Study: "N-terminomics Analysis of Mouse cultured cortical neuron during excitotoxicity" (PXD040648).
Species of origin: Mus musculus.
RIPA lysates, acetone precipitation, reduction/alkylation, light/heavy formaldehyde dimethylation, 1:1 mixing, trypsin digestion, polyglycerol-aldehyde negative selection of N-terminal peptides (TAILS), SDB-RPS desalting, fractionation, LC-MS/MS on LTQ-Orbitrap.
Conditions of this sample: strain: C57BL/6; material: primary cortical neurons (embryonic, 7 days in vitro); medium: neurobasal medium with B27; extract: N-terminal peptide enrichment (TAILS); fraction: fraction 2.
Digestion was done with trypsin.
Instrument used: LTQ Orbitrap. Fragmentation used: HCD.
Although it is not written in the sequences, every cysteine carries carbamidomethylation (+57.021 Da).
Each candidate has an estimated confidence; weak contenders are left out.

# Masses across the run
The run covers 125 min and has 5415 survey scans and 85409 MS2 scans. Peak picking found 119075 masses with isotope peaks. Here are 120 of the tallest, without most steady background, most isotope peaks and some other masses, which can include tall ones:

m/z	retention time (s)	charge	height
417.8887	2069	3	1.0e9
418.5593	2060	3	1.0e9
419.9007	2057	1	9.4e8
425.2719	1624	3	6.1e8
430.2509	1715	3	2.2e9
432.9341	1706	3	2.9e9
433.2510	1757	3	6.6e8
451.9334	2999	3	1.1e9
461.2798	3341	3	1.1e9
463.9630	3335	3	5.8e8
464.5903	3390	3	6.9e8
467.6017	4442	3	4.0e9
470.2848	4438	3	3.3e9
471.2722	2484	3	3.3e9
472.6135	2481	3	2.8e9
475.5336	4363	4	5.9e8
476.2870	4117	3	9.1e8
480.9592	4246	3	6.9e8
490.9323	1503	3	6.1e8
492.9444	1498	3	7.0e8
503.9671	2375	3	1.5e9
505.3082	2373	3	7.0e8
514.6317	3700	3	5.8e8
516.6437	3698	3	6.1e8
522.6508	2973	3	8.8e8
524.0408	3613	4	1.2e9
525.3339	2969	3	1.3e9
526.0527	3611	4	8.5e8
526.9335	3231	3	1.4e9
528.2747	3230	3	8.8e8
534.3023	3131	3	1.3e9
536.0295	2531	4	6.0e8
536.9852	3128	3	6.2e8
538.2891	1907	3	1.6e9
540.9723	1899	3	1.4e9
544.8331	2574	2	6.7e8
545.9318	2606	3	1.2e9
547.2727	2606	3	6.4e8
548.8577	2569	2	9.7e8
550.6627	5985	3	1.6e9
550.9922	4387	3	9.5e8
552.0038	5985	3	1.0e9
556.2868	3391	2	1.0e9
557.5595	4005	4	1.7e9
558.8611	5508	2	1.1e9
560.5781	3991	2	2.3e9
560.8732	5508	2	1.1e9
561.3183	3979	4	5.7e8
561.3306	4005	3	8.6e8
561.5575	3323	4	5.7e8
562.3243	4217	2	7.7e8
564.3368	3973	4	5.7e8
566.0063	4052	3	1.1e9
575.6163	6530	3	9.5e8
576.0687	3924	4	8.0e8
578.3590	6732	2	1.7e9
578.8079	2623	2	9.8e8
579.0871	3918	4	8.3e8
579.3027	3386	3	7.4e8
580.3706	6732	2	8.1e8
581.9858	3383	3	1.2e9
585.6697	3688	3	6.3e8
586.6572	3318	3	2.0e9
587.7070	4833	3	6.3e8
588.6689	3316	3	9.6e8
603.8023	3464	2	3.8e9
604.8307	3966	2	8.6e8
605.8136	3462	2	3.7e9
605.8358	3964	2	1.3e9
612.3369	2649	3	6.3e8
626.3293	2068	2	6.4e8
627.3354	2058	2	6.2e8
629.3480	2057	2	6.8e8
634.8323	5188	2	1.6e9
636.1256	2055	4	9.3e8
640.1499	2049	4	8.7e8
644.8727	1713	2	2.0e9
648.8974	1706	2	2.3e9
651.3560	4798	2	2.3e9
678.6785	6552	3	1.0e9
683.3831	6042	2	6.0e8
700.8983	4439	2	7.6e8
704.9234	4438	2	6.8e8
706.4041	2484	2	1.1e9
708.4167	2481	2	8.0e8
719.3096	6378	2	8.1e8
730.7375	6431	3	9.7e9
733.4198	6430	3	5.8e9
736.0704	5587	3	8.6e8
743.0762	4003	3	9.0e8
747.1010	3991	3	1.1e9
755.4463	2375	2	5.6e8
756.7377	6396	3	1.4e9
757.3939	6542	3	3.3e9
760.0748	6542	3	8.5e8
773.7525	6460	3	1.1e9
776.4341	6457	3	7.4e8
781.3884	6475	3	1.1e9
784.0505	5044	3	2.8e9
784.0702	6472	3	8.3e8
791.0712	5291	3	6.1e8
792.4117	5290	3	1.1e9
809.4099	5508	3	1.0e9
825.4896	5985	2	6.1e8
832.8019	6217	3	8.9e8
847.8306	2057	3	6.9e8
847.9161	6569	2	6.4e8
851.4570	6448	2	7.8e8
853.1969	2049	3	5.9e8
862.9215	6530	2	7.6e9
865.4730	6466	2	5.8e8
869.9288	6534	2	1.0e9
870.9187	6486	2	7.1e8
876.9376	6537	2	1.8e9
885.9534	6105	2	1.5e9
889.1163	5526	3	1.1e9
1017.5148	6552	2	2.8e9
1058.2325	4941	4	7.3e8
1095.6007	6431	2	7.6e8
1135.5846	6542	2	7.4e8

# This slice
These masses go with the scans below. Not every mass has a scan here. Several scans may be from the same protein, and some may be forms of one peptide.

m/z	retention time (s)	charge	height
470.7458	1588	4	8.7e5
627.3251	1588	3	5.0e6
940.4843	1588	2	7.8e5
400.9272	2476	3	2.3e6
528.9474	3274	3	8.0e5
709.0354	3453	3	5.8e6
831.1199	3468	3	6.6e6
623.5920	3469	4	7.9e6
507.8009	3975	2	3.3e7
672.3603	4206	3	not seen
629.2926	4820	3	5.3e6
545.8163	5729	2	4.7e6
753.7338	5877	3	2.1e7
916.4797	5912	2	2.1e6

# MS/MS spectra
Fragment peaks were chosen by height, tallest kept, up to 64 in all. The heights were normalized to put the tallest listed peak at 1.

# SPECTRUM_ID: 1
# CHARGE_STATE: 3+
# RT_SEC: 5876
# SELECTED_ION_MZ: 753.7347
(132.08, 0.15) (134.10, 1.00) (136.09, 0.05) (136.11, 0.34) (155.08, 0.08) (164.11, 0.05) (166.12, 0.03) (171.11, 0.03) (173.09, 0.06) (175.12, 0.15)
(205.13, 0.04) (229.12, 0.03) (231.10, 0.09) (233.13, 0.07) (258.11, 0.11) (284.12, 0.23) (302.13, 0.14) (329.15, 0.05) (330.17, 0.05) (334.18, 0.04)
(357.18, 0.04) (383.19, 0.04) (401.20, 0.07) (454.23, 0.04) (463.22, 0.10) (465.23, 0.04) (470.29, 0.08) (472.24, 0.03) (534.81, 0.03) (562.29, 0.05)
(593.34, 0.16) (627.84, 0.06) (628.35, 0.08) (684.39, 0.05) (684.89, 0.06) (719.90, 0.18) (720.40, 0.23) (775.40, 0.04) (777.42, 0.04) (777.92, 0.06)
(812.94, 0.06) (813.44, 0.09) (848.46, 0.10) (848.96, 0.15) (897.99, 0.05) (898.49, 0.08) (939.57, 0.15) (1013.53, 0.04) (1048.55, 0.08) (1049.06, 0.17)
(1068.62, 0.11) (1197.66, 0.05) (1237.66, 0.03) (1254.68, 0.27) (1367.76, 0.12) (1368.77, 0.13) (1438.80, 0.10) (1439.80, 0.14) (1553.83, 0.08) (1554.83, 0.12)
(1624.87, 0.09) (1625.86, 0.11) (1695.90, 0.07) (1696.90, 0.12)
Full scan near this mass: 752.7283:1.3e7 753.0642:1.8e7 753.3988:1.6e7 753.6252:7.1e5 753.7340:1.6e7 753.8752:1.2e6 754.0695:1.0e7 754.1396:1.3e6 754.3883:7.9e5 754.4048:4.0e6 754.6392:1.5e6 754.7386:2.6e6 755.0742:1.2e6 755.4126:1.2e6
Match: [Dimethyl:2H(4)]-MATEVAADALGEEWK[Dimethyl:2H(4)]GYVVR
Confidence: very likely, 90%
Next best: none
Protein: Small ribosomal subunit protein eS6 (Rps6, P62754)
Labelled peaks: {"136.11": "a1+", "164.11": "b1+", "175.12": "y1+", "258.11": "int(AAD)", "284.12": "int(ATE-H2O)", "302.13": "int(ATE)", "329.15": "int(AADA)", "357.18": "int(VAAD)", "401.20": "int(ATEV)", "465.23": "b4+", "470.29": "y7++", "534.81": "y8++", "593.34": "y5+", "627.84": "y10++", "628.35": "y10++ isotope", "684.39": "y11++", "684.89": "y11++ isotope", "719.90": "y12++", "720.40": "y12++ isotope", "777.42": "y13++", "777.92": "y13++ isotope", "812.94": "y14++", "813.44": "y14++ isotope", "848.46": "y15++", "848.96": "y15++ isotope", "897.99": "y16++", "898.49": "y16++ isotope", "939.57": "y7+", "1048.55": "y19++", "1049.06": "y19++ isotope", "1068.62": "y8+", "1197.66": "y9+", "1237.66": "y10-NH3+", "1254.68": "y10+", "1367.76": "y11+", "1368.77": "y11+ isotope", "1438.80": "y12+", "1439.80": "y12+ isotope", "1553.83": "y13+", "1554.83": "y13+ isotope", "1624.87": "y14+", "1625.86": "y14+ isotope", "1695.90": "y15+", "1696.90": "y15+ isotope"}

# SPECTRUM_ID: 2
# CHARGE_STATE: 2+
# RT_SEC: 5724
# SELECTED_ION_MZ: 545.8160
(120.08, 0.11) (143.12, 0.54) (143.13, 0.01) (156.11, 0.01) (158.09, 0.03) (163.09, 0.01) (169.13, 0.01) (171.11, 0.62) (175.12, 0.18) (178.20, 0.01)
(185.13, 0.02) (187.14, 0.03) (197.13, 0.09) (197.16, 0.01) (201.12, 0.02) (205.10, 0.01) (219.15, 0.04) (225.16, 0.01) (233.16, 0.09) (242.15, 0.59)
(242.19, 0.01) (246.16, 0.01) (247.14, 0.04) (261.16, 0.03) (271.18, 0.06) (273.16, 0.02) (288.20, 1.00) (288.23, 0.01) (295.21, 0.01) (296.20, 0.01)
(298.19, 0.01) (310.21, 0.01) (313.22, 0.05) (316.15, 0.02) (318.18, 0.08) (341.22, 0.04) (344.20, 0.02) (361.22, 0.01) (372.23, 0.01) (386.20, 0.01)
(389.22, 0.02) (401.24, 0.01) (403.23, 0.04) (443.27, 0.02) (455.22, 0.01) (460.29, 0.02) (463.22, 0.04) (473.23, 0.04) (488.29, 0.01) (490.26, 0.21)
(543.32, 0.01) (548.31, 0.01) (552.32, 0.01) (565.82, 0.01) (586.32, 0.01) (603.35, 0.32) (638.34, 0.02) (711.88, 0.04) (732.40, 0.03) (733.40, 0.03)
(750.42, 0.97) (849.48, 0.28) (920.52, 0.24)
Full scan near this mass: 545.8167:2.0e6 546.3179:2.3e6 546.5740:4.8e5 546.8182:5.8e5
Match: GLAVFISDIR
Confidence: near certain, 99%
Next best: none
Protein: AP-2 complex subunit alpha-1 (Ap2a1, P17426) (or a close relative)
Labelled peaks: {"120.08": "imm(F)", "143.12": "a2+", "158.09": "y1-NH3+", "171.11": "b2+", "175.12": "y1+", "185.13": "int(LA)", "201.12": "int(IS)", "219.15": "int(VF-CO)", "233.16": "int(FI-CO)", "242.15": "b3+", "247.14": "int(VF)", "261.16": "int(FI)", "271.18": "y2-NH3+", "288.20": "y2+", "313.22": "a4+", "316.15": "int(ISD)", "318.18": "int(AVF)", "341.22": "b4+", "386.20": "y3-NH3+", "403.23": "y3+", "460.29": "a5+", "463.22": "int(FISD)", "473.23": "y4-NH3+", "488.29": "b5+", "490.26": "y4+", "586.32": "y5-NH3+", "603.35": "y5+", "732.40": "y6-H2O+", "750.42": "y6+", "849.48": "y7+", "920.52": "y8+"}

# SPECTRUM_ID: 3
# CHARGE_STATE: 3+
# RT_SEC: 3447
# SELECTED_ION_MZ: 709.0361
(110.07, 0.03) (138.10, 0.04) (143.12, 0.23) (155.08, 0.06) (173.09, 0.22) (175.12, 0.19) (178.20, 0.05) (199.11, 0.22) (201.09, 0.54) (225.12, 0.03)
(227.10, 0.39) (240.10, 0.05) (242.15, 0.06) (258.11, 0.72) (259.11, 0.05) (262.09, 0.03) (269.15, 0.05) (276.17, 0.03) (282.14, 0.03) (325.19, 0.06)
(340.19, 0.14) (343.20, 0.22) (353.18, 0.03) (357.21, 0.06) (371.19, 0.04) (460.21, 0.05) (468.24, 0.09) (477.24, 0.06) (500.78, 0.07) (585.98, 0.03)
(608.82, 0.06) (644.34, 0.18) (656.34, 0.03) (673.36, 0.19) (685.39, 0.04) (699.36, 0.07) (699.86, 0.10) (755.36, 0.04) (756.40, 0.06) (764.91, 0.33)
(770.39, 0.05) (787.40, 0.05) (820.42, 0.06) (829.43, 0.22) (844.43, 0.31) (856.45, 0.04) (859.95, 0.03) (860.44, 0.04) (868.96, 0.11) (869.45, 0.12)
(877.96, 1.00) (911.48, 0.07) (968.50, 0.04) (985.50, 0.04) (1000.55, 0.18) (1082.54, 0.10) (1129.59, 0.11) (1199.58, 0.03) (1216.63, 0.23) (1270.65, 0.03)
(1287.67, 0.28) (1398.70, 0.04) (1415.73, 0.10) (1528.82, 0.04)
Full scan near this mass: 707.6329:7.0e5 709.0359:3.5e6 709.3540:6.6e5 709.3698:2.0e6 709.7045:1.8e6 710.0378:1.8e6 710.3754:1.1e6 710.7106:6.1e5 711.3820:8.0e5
Match: AEGIPELQASEK[Dimethyl]GNPVNSTR
Confidence: very likely, 90%
Next best: none
Protein: G protein-regulated inducer of neurite outgrowth 1 (Gprin1, Q3UNH4)
Labelled peaks: {"173.09": "a2+", "175.12": "y1+", "199.11": "int(PE-CO)", "201.09": "b2+", "227.10": "int(PE)", "240.10": "b3-H2O+", "242.15": "int(LQ)", "258.11": "b3+", "276.17": "y2+", "340.19": "int(IPE)", "343.20": "a4+", "353.18": "b4-H2O+", "371.19": "b4+", "460.21": "y4-NH3+", "468.24": "b5+", "477.24": "y4+", "500.78": "y9++", "608.82": "y11++", "644.34": "y12++", "656.34": "y6-NH3+", "673.36": "y6+", "699.36": "y13-H2O++", "699.86": "y13-NH3++", "756.40": "y14-NH3++", "764.91": "y14++", "787.40": "y7+", "820.42": "b8-H2O+", "829.43": "y15++", "844.43": "y8+", "868.96": "y16-H2O++", "869.45": "y16-NH3++", "877.96": "y16++", "1000.55": "y9+", "1129.59": "y10+", "1216.63": "y11+", "1270.65": "y12-NH3+", "1287.67": "y12+", "1398.70": "y13-NH3+", "1415.73": "y13+", "1528.82": "y14+"}

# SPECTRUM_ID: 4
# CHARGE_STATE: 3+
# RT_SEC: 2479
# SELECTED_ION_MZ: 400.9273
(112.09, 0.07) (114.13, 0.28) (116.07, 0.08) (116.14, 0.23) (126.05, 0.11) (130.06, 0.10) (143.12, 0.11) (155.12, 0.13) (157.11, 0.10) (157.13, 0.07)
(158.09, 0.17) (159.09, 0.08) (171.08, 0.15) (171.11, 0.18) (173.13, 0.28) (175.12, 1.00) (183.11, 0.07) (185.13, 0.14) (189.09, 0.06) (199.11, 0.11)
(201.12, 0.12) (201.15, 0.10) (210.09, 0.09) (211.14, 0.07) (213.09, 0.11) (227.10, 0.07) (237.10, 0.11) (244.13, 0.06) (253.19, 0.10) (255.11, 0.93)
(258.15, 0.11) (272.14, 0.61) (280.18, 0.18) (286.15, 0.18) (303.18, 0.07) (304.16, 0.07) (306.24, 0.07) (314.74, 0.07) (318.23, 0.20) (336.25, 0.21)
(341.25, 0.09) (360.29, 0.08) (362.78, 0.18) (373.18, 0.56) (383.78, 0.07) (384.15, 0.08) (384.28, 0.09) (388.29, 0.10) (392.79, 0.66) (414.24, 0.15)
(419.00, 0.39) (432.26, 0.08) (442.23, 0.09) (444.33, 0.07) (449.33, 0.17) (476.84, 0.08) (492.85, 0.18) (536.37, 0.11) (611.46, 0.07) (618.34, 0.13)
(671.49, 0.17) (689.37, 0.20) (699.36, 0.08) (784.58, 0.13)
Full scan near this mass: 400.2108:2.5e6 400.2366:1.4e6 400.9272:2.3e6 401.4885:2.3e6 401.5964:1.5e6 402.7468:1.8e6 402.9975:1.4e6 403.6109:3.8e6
Match: ESSILAK[Dimethyl]LK[Dimethyl]R
Confidence: very likely, 90%
Next best: none
Protein: AP-2 complex subunit alpha-1 (Ap2a1, P17426)
Labelled peaks: {"112.09": "imm(R-NH3)", "157.11": "y1-H2O+", "158.09": "y1-NH3+", "175.12": "y1+", "189.09": "a2+", "336.25": "y5++", "341.25": "int(LAK[Dimethyl])", "384.28": "y6-NH3++", "392.79": "y6++", "444.33": "y3+", "449.33": "y7++", "492.85": "y8++", "536.37": "y9++", "671.49": "y5+", "784.58": "y6+"}

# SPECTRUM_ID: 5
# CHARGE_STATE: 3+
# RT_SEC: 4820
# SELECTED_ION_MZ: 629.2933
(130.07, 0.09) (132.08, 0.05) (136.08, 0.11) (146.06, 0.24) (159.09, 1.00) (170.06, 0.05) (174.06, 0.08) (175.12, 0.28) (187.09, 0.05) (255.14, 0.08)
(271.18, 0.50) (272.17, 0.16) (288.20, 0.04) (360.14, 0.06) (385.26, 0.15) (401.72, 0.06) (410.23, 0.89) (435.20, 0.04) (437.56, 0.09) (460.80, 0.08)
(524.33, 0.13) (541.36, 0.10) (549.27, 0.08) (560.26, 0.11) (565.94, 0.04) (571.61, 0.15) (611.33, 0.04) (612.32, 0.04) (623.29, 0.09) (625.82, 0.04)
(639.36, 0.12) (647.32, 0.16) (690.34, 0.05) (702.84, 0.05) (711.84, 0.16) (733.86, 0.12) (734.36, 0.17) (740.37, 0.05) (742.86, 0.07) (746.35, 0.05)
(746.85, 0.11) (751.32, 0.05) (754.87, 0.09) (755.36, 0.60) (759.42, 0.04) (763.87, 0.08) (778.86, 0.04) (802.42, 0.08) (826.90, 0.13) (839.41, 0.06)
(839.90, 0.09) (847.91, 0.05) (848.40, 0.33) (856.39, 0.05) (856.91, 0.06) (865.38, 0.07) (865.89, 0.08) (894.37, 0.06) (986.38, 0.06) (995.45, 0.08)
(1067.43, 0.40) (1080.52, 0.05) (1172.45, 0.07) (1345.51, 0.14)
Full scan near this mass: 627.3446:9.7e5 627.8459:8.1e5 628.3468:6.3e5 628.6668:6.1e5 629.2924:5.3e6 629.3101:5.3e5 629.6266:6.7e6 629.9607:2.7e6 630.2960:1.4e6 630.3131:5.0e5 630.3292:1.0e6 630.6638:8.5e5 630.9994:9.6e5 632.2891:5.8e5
Match: [Acetyl]-MWSEGRYDYDRLPR
Confidence: near certain, 99%
Next best: none
Protein: Periphilin-1 (Pphln1, Q8K2H1)
Labelled peaks: {"136.08": "imm(Y)", "146.06": "a1+", "159.09": "imm(W)", "174.06": "b1+", "175.12": "y1+", "255.14": "y2-NH3+", "271.18": "y4++", "272.17": "y2+", "360.14": "b2+", "385.26": "y3+", "401.72": "y6-NH3++", "410.23": "y6++", "435.20": "int(RYD)", "524.33": "y4-NH3+", "541.36": "y4+", "549.27": "y8++", "571.61": "y13+++", "623.29": "prec-H2O+++", "639.36": "y5-NH3+", "647.32": "y10-NH3++", "711.84": "y11-NH3++", "751.32": "b11++", "754.87": "y12-H2O++", "755.36": "y12-NH3++", "763.87": "y12++", "802.42": "y6-NH3+", "847.91": "y13-H2O++", "848.40": "y13-NH3++", "856.39": "b13++", "856.91": "y13++", "1067.43": "b8+", "1080.52": "y8-NH3+", "1345.51": "b10+"}

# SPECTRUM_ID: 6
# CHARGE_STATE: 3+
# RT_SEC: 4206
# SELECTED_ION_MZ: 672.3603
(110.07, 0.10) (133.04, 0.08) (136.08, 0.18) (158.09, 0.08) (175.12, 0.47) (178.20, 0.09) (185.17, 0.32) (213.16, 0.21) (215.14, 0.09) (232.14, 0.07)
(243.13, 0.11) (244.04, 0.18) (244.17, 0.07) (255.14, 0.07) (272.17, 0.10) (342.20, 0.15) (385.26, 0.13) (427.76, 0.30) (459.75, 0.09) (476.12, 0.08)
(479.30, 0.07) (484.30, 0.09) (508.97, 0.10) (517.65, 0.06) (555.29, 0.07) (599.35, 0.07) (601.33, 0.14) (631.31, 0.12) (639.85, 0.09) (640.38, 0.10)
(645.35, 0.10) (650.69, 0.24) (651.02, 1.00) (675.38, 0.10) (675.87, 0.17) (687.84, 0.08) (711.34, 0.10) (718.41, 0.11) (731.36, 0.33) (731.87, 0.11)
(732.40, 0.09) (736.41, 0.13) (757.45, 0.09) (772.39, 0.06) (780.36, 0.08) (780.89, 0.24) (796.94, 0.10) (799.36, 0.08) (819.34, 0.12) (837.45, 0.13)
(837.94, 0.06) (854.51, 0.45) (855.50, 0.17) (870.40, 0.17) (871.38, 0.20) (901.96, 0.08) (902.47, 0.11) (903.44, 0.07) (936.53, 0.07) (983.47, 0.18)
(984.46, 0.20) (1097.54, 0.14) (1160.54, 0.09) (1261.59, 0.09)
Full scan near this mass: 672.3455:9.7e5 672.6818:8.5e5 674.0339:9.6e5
Match: VLELVSITANK[Dimethyl]NTCPGDR
Confidence: very likely, 85%
Next best: anything else (long shot, 15%)
Protein: Serine hydroxymethyltransferase, mitochondrial (Shmt2, Q9CZN7)
Labelled peaks: {"133.04": "imm(C(cam))", "158.09": "y1-NH3+", "175.12": "y1+", "185.17": "a2+", "213.16": "b2+", "342.20": "b3+", "687.84": "y12++", "731.36": "y13++", "780.89": "y14++", "819.34": "y7+", "901.96": "y16++", "1160.54": "y10+", "1261.59": "y11+"}

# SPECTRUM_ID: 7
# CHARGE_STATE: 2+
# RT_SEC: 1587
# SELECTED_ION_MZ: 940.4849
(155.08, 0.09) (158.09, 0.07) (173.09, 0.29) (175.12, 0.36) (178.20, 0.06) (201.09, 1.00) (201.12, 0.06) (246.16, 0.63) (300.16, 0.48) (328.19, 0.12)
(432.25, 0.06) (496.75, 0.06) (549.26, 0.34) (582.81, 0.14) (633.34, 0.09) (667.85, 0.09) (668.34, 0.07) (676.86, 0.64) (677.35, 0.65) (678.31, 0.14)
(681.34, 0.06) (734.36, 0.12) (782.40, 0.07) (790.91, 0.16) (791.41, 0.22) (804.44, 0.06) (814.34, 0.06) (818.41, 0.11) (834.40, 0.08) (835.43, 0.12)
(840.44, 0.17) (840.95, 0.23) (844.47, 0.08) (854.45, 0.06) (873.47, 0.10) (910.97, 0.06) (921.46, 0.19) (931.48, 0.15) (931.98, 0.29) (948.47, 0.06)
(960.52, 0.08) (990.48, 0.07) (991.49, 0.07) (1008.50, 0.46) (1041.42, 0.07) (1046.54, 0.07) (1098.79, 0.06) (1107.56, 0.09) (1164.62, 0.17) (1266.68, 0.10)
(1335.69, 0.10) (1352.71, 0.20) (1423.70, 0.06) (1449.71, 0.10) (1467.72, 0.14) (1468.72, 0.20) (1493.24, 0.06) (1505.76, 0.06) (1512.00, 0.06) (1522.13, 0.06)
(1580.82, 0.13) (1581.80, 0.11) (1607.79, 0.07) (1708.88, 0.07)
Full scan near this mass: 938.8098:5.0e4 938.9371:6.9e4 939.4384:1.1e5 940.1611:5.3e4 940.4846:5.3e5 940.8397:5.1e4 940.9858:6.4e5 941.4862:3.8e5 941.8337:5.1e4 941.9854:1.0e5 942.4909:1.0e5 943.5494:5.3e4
Match: AEVLDSTK[Dimethyl]SSK[Dimethyl]ESSEAR
Confidence: very likely, 90%
Next best: none
Protein: Cytochrome b-c1 complex subunit Rieske, mitochondrial (Uqcrfs1, Q9CR68)
Labelled peaks: {"158.09": "y1-NH3+", "173.09": "a2+", "175.12": "y1+", "201.09": "b2+", "246.16": "y2+", "300.16": "b3+", "328.19": "int(VLD)", "432.25": "int(STK[Dimethyl]S)", "549.26": "y5+", "582.81": "y10++", "633.34": "y11++", "667.85": "y12-H2O++", "668.34": "y12-NH3++", "676.86": "y12++", "677.35": "y12++ isotope", "678.31": "y6+", "734.36": "y13++", "782.40": "y14-NH3++", "790.91": "y14++", "791.41": "y14++ isotope", "840.44": "y15++", "840.95": "y15++ isotope", "854.45": "b8-H2O+", "921.46": "y8+", "931.48": "prec-H2O++", "931.98": "prec-NH3++", "990.48": "y9-H2O+", "991.49": "y9-H2O+ isotope", "1008.50": "y9+", "1046.54": "b10+", "1164.62": "y10+", "1335.69": "y12-NH3+", "1352.71": "y12+", "1449.71": "y13-H2O+", "1467.72": "y13+", "1468.72": "y13+ isotope", "1505.76": "b14+", "1580.82": "y14+"}

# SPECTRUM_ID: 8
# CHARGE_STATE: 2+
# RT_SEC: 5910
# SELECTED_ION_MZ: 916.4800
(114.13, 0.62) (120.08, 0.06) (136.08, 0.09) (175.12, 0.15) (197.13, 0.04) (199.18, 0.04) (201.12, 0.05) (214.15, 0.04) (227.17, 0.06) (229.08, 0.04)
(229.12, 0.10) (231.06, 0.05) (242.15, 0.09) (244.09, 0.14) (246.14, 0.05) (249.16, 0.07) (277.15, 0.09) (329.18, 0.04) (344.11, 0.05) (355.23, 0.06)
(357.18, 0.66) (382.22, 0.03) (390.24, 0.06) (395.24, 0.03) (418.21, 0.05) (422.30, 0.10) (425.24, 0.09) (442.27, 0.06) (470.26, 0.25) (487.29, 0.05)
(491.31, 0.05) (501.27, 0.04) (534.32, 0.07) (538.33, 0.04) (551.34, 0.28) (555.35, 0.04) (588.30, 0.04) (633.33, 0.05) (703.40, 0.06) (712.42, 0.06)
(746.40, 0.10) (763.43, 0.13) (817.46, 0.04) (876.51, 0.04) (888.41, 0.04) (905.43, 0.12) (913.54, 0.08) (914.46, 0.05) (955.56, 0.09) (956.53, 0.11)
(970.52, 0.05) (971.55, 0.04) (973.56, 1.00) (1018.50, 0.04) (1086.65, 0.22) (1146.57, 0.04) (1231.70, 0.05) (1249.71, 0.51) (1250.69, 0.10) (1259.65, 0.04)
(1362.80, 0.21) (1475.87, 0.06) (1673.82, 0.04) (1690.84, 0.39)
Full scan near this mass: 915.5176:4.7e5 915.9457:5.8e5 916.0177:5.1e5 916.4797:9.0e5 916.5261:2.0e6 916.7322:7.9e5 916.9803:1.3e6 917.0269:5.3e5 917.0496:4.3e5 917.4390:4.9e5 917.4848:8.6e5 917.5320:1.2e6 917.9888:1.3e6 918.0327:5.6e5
Match: [Dimethyl]-LGPNYLQIPVNCPYR
Confidence: toss-up, 40%
Next best: anything else (toss-up, 60%)
Protein: Catalase (Cat, P24270), if the peptide is right
Labelled peaks: {"114.13": "a1+", "136.08": "imm(Y)", "175.12": "y1+", "355.23": "int(LQI)", "418.21": "y3-NH3+", "888.41": "y7-NH3+", "905.43": "y7+", "1018.50": "y8+", "1146.57": "y9+", "1259.65": "y10+", "1673.82": "y14-NH3+", "1690.84": "y14+"}

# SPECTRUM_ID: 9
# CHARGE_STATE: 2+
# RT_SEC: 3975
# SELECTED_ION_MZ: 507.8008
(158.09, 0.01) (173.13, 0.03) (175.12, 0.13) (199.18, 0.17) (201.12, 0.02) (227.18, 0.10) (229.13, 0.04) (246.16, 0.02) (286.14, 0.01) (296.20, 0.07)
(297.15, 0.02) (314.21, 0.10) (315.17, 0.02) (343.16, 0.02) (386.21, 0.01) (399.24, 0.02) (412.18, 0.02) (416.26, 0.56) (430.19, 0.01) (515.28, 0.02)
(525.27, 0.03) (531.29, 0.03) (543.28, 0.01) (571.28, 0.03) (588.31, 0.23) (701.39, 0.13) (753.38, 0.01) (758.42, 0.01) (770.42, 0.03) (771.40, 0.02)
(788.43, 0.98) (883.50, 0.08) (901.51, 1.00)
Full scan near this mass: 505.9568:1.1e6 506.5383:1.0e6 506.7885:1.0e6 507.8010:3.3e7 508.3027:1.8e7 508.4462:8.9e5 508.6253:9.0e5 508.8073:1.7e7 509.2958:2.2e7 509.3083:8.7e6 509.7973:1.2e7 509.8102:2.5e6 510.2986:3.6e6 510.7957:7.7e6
Match: LLSLGDRQL
Confidence: near certain, 99%
Next best: none
Protein: Phosphatidylinositol 3,4,5-trisphosphate 5-phosphatase 2 (Inppl1, Q6P549)
Labelled peaks: {"173.13": "int(LS-CO)", "199.18": "a2+", "201.12": "int(LS)", "227.18": "b2+", "286.14": "int(LGD)", "296.20": "b3-H2O+", "314.21": "b3+", "386.21": "y7-NH3++", "399.24": "y3-NH3+", "416.26": "y3+", "531.29": "y4+", "571.28": "y5-NH3+", "588.31": "y5+", "701.39": "y6+", "770.42": "y7-H2O+", "771.40": "y7-NH3+", "788.43": "y7+", "883.50": "b8+", "901.51": "y8+"}

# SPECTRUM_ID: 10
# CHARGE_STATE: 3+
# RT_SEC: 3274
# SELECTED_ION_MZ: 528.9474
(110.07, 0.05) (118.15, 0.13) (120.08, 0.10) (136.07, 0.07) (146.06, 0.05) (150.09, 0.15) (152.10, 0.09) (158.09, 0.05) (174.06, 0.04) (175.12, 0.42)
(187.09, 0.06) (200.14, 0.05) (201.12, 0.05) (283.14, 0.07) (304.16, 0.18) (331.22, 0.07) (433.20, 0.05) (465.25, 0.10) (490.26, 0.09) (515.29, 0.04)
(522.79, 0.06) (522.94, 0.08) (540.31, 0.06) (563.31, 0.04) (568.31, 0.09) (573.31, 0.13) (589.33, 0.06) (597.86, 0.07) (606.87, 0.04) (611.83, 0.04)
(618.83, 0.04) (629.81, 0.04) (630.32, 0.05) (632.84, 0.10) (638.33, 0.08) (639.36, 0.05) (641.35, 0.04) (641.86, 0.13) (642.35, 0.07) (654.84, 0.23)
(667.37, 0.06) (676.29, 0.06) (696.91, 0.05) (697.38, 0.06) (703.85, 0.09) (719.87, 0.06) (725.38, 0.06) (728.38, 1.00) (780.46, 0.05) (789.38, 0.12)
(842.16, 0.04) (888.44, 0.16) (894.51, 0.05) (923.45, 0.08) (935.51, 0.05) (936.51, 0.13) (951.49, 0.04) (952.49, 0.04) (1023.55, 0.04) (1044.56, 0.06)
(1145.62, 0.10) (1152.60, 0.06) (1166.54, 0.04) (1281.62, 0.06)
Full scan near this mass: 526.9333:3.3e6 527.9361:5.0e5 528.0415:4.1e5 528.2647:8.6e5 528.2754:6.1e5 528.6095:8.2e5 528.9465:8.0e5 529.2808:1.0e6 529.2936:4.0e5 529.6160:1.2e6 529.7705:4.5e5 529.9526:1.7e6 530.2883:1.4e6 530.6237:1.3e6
Match: [Dimethyl]-TFYTK[Dimethyl]VLNEEER
Confidence: very likely, 90%
Next best: none
Protein: Catalase (Cat, P24270)
Labelled peaks: {"120.08": "imm(F)", "136.07": "imm(Y)", "158.09": "y1-NH3+", "175.12": "y1+", "304.16": "y2+", "433.20": "y3+", "522.79": "y8++", "522.94": "prec-H2O+++", "568.31": "b9-NH3++", "573.31": "y9++", "641.35": "b10++", "654.84": "y10++", "676.29": "y5+", "697.38": "b5+", "719.87": "y11-NH3++", "728.38": "y11++", "789.38": "y6+", "888.44": "y7+", "1044.56": "y8+", "1145.62": "y9+"}

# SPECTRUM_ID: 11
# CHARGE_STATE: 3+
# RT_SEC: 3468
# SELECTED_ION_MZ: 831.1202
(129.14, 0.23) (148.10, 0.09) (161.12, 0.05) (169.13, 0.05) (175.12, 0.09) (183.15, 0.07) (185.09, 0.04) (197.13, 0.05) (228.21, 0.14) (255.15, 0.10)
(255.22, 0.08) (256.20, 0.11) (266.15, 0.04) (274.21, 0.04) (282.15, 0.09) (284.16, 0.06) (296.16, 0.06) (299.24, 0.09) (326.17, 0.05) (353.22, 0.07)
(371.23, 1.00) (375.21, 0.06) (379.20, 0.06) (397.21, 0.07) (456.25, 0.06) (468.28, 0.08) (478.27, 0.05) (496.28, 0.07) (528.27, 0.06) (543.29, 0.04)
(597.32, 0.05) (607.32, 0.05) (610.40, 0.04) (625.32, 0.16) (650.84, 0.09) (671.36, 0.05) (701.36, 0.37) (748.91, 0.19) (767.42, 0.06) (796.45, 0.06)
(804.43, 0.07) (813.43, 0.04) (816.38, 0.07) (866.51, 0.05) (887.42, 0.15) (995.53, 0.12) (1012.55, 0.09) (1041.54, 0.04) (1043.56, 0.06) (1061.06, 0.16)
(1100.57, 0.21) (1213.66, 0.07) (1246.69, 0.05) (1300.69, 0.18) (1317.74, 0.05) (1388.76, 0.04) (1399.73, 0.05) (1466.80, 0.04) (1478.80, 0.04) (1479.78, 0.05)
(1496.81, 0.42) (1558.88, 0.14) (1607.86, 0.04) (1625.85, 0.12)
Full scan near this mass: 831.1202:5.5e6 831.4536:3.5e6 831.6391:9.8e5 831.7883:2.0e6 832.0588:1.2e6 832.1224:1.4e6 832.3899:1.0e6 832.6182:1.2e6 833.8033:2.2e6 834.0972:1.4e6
Match: K[Dimethyl]VDPPTTVEPVSLGK[Dimethyl]ADSASPSPR
Confidence: likely, 75%
Next best: [Dimethyl]-KVDPPTTVEPVSLGK[Dimethyl]ADSASPSPR (long shot, 10%)
Protein: G protein-regulated inducer of neurite outgrowth 1 (Gprin1, Q3UNH4)
Labelled peaks for the leading candidate: {"129.14": "a1+", "169.13": "int(PV-CO)", "175.12": "y1+", "185.09": "int(SP)", "197.13": "int(PV)", "228.21": "a2+", "255.15": "y2-NH3+", "256.20": "b2+", "266.15": "int(PVS-H2O)", "282.15": "int(PSP)", "284.16": "int(PVS)", "296.16": "int(PPT)", "326.17": "int(VEP)", "353.22": "b3-H2O+", "371.23": "b3+", "375.21": "b7-H2O++", "397.21": "int(PPTT)", "456.25": "y4+", "468.28": "b4+", "496.28": "int(PPTTV)", "528.27": "int(PTTVE)", "543.29": "y5+", "610.40": "int(PVSLGK[Dimethyl])", "625.32": "int(PPTTVE)", "650.84": "y13++", "701.36": "y7+", "748.91": "y15++", "767.42": "b7+", "804.43": "y16-H2O++", "813.43": "y16++", "816.38": "y8+", "866.51": "b8+", "887.42": "y9+", "995.53": "b9+", "1012.55": "y20++", "1043.56": "y10+", "1061.06": "y21++", "1100.57": "y11+", "1213.66": "y12+", "1300.69": "y13+", "1399.73": "y14+", "1478.80": "y15-H2O+", "1479.78": "y15-NH3+", "1496.81": "y15+", "1607.86": "y16-H2O+", "1625.85": "y16+"}

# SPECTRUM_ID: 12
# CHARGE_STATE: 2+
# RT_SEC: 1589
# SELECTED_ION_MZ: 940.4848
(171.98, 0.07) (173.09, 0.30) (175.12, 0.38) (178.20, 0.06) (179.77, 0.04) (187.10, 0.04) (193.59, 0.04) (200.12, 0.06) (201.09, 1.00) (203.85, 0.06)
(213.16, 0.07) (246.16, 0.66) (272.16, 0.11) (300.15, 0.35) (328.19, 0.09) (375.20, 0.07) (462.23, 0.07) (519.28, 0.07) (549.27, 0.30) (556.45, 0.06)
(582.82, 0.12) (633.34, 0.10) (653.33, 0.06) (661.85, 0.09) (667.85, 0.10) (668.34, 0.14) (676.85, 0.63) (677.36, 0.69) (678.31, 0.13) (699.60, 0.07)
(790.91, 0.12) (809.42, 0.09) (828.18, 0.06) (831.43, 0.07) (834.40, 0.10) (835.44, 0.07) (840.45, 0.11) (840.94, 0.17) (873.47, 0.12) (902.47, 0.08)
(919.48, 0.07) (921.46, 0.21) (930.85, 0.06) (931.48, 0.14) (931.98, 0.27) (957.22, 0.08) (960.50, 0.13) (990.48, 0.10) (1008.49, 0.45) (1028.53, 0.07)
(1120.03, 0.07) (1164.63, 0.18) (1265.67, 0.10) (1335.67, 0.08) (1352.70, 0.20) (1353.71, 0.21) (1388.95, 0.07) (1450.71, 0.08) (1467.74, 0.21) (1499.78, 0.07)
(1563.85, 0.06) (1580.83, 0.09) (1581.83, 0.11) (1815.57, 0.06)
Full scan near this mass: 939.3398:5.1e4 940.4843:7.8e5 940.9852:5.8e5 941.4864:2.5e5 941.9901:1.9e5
The same precursor as scan 7 and at about the same time. Recurring here: scan 7's y10++, y11++, y12+, y12++, y13+, y14+, y14++ and y15++.
Match: AEVLDSTK[Dimethyl]SSK[Dimethyl]ESSEAR
Confidence: very likely, 90%
Next best: none
Protein: Cytochrome b-c1 complex subunit Rieske, mitochondrial (Uqcrfs1, Q9CR68)
Labelled peaks: {"173.09": "a2+", "175.12": "y1+", "201.09": "b2+", "213.16": "int(VL)", "246.16": "y2+", "272.16": "a3+", "300.15": "b3+", "328.19": "int(VLD)", "375.20": "y3+", "462.23": "y4+", "549.27": "y5+", "582.82": "y10++", "633.34": "y11++", "667.85": "y12-H2O++", "668.34": "y12-NH3++", "676.85": "y12++", "677.36": "y12++ isotope", "678.31": "y6+", "790.91": "y14++", "831.43": "y15-H2O++", "840.45": "y15++", "840.94": "y15++ isotope", "921.46": "y8+", "931.48": "prec-H2O++", "931.98": "prec-NH3++", "990.48": "y9-H2O+", "1008.49": "y9+", "1028.53": "b10-H2O+", "1164.63": "y10+", "1265.67": "y11+", "1335.67": "y12-NH3+", "1352.70": "y12+", "1353.71": "y12+ isotope", "1450.71": "y13-NH3+", "1467.74": "y13+", "1580.83": "y14+", "1581.83": "y14+ isotope"}

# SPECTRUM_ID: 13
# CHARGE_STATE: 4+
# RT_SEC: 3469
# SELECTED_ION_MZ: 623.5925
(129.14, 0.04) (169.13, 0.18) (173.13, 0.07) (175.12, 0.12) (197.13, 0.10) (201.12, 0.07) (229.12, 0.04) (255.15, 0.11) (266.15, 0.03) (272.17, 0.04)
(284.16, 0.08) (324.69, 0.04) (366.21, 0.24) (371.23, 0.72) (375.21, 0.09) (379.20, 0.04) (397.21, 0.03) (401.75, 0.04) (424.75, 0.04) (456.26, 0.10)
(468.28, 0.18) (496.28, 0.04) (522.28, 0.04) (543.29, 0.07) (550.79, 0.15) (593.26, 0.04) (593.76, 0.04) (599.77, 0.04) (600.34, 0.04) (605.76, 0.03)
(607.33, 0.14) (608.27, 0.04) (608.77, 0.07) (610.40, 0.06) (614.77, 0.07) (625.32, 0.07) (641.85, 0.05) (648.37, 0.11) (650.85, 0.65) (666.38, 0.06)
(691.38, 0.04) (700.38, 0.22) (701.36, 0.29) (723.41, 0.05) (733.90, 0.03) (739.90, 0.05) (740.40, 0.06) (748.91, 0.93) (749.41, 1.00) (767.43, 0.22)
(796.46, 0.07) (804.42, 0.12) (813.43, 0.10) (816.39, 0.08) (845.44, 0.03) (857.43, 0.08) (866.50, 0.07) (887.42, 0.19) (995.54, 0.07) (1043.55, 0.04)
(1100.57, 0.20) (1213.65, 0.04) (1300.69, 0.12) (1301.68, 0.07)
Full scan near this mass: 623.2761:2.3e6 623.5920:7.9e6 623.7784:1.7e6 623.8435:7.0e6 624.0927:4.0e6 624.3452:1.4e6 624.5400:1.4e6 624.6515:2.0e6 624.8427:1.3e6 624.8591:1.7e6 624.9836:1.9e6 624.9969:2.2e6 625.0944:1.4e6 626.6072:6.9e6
Match: K[Dimethyl]VDPPTTVEPVSLGK[Dimethyl]ADSASPSPR
Confidence: likely, 80%
Next best: [Dimethyl]-KVDPPTTVEPVSLGK[Dimethyl]ADSASPSPR (long shot, 5%); anything else (long shot, 15%)
Protein: G protein-regulated inducer of neurite outgrowth 1 (Gprin1, Q3UNH4)
Labelled peaks for the leading candidate: {"129.14": "a1+", "169.13": "int(PV-CO)", "173.13": "int(TV-CO)", "175.12": "y1+", "197.13": "int(PV)", "201.12": "int(TV)", "229.12": "int(VE)", "255.15": "y2-NH3+", "266.15": "int(PVS-H2O)", "272.17": "y2+", "284.16": "int(PVS)", "324.69": "b6-H2O++", "371.23": "b3+", "375.21": "b7-H2O++", "397.21": "int(PPTT)", "424.75": "b8-H2O++", "456.26": "y4+", "468.28": "b4+", "496.28": "int(PPTTV)", "522.28": "y10++", "543.29": "y5+", "550.79": "y11++", "607.33": "y12++", "610.40": "int(PVSLGK[Dimethyl])", "625.32": "int(PPTTVE)", "641.85": "y13-H2O++", "648.37": "b6-H2O+", "650.85": "y13++", "666.38": "b6+", "691.38": "y14-H2O++", "700.38": "y14++", "701.36": "y7+", "739.90": "y15-H2O++", "740.40": "y15-NH3++", "748.91": "y15++", "749.41": "b7-H2O+", "767.43": "b7+", "804.42": "y16-H2O++", "813.43": "y16++", "816.39": "y8+", "866.50": "b8+", "887.42": "y9+", "995.54": "b9+", "1043.55": "y10+", "1100.57": "y11+", "1213.65": "y12+", "1300.69": "y13+"}

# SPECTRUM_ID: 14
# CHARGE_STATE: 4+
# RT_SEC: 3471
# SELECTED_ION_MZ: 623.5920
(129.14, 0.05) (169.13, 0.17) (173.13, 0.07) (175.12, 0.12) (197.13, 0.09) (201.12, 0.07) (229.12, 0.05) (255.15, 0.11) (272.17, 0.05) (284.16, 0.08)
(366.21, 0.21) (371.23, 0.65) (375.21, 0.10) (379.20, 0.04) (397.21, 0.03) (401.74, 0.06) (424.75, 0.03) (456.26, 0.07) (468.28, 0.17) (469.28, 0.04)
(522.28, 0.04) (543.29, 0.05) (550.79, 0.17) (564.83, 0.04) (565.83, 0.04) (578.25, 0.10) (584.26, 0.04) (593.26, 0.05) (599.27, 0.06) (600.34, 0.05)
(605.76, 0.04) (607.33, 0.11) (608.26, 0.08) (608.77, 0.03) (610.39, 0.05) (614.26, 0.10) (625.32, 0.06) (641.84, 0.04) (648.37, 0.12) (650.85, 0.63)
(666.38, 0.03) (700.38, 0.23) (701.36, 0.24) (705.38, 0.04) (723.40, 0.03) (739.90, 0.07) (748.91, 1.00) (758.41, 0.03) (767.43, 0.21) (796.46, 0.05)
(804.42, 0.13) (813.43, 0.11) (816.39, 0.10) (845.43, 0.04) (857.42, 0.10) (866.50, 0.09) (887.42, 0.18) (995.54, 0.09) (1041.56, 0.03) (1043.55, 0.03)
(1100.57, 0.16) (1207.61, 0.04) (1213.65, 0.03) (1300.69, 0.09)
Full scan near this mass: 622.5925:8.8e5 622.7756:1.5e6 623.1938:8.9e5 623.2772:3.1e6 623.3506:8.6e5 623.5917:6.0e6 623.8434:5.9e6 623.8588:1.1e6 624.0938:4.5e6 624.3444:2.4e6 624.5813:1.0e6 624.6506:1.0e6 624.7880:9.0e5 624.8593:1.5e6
Match: K[Dimethyl]VDPPTTVEPVSLGK[Dimethyl]ADSASPSPR
Confidence: likely, 80%
Next best: [Dimethyl]-KVDPPTTVEPVSLGK[Dimethyl]ADSASPSPR (long shot, 5%); anything else (long shot, 15%)
Protein: G protein-regulated inducer of neurite outgrowth 1 (Gprin1, Q3UNH4)
Labelled peaks for the leading candidate: {"129.14": "a1+", "169.13": "int(PV-CO)", "173.13": "int(TV-CO)", "175.12": "y1+", "197.13": "int(PV)", "201.12": "int(TV)", "229.12": "int(VE)", "255.15": "y2-NH3+", "272.17": "y2+", "284.16": "int(PVS)", "371.23": "b3+", "375.21": "b7-H2O++", "397.21": "int(PPTT)", "424.75": "b8-H2O++", "456.26": "y4+", "468.28": "b4+", "522.28": "y10++", "543.29": "y5+", "550.79": "y11++", "607.33": "y12++", "610.39": "int(PVSLGK[Dimethyl])", "625.32": "int(PPTTVE)", "641.84": "y13-H2O++", "648.37": "b6-H2O+", "650.85": "y13++", "666.38": "b6+", "700.38": "y14++", "701.36": "y7+", "739.90": "y15-H2O++", "748.91": "y15++", "767.43": "b7+", "804.42": "y16-H2O++", "813.43": "y16++", "816.39": "y8+", "866.50": "b8+", "887.42": "y9+", "995.54": "b9+", "1043.55": "y10+", "1100.57": "y11+", "1213.65": "y12+", "1300.69": "y13+"}

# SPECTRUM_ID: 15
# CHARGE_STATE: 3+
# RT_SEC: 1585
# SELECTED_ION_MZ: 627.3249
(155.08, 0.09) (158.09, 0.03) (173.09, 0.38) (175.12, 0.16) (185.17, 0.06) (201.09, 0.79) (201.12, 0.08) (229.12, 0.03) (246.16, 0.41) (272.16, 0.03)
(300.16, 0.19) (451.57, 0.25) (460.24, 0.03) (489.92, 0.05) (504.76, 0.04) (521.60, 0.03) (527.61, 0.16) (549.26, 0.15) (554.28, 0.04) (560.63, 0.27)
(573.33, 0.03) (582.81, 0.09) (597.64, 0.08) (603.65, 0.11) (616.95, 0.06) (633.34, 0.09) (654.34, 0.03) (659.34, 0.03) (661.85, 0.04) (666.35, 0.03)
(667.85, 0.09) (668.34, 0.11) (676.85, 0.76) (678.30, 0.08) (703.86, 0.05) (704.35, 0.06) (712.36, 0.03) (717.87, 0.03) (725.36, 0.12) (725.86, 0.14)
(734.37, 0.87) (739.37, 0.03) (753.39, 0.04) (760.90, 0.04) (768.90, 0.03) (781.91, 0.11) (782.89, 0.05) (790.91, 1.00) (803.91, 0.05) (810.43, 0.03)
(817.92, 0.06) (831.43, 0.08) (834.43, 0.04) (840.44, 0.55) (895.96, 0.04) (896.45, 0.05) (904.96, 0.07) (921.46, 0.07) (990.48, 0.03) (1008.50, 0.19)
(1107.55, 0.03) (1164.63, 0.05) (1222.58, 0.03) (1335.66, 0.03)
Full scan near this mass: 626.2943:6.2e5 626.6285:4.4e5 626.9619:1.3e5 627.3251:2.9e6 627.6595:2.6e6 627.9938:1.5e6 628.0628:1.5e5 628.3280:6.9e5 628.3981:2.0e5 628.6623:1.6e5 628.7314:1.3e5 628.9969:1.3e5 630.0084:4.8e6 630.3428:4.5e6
Same neutral mass as scan 12, in a different charge state and at about the same time. Recurring here: scan 12's y8+, y9+, y10+, y10++, y11++, y12++, y14++ and y15++.
Match: AEVLDSTK[Dimethyl]SSK[Dimethyl]ESSEAR
Confidence: very likely, 90%
Next best: none
Protein: Cytochrome b-c1 complex subunit Rieske, mitochondrial (Uqcrfs1, Q9CR68)
Labelled peaks: {"158.09": "y1-NH3+", "173.09": "a2+", "175.12": "y1+", "201.09": "b2+", "229.12": "int(EV)", "246.16": "y2+", "272.16": "a3+", "300.16": "b3+", "460.24": "int(DSTK[Dimethyl])", "504.76": "y9++", "527.61": "y14+++", "549.26": "y5+", "560.63": "y15+++", "582.81": "y10++", "603.65": "y16+++", "633.34": "y11++", "666.35": "b12++", "667.85": "y12-H2O++", "668.34": "y12-NH3++", "676.85": "y12++", "678.30": "y6+", "725.36": "y13-H2O++", "725.86": "y13-NH3++", "734.37": "y13++", "753.39": "b14++", "781.91": "y14-H2O++", "790.91": "y14++", "817.92": "b15++", "831.43": "y15-H2O++", "834.43": "y7+", "840.44": "y15++", "895.96": "y16-H2O++", "896.45": "y16-NH3++", "904.96": "y16++", "921.46": "y8+", "990.48": "y9-H2O+", "1008.50": "y9+", "1164.63": "y10+"}

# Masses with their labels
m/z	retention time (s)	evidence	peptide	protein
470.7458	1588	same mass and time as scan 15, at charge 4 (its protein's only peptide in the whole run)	AEVLDSTK[Dimethyl]SSK[Dimethyl]ESSEAR	Uqcrfs1 (rests on one peptide)
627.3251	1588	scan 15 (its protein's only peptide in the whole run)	AEVLDSTK[Dimethyl]SSK[Dimethyl]ESSEAR	Uqcrfs1 (rests on one peptide)
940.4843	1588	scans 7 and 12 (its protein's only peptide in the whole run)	AEVLDSTK[Dimethyl]SSK[Dimethyl]ESSEAR	Uqcrfs1 (rests on one peptide)
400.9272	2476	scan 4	ESSILAK[Dimethyl]LK[Dimethyl]R	Ap2a1
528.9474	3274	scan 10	[Dimethyl]-TFYTK[Dimethyl]VLNEEER	Cat
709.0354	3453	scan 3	AEGIPELQASEK[Dimethyl]GNPVNSTR	Gprin1
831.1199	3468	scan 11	K[Dimethyl]VDPPTTVEPVSLGK[Dimethyl]ADSASPSPR (site uncertain)	Gprin1
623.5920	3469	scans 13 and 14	K[Dimethyl]VDPPTTVEPVSLGK[Dimethyl]ADSASPSPR (site uncertain)	Gprin1
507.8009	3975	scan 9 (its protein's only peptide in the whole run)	LLSLGDRQL	Inppl1 (rests on one peptide)
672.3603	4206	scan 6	VLELVSITANK[Dimethyl]NTCPGDR	Shmt2
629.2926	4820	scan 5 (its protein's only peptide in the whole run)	[Acetyl]-MWSEGRYDYDRLPR	Pphln1 (rests on one peptide)
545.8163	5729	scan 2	GLAVFISDIR	Ap2a1 (or a close relative)
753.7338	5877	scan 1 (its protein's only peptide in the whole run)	[Dimethyl:2H(4)]-MATEVAADALGEEWK[Dimethyl:2H(4)]GYVVR	Rps6 (rests on one peptide)
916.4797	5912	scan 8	[Dimethyl]-LGPNYLQIPVNCPYR (only a guess)	Cat, if the peptide is right

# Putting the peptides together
- Scans 2 and 4: 2 peptides of AP-2 complex subunit alpha-1 (Ap2a1, P17426). These scans cover residues 12-21 and 609-618 of its 977 residues. 1 of the peptides could also come from a close relative.
- Scans 3, 11, 13 and 14: 2 peptides of G protein-regulated inducer of neurite outgrowth 1 (Gprin1, Q3UNH4). These scans cover residues 531-550 and 601-624 of its 932 residues.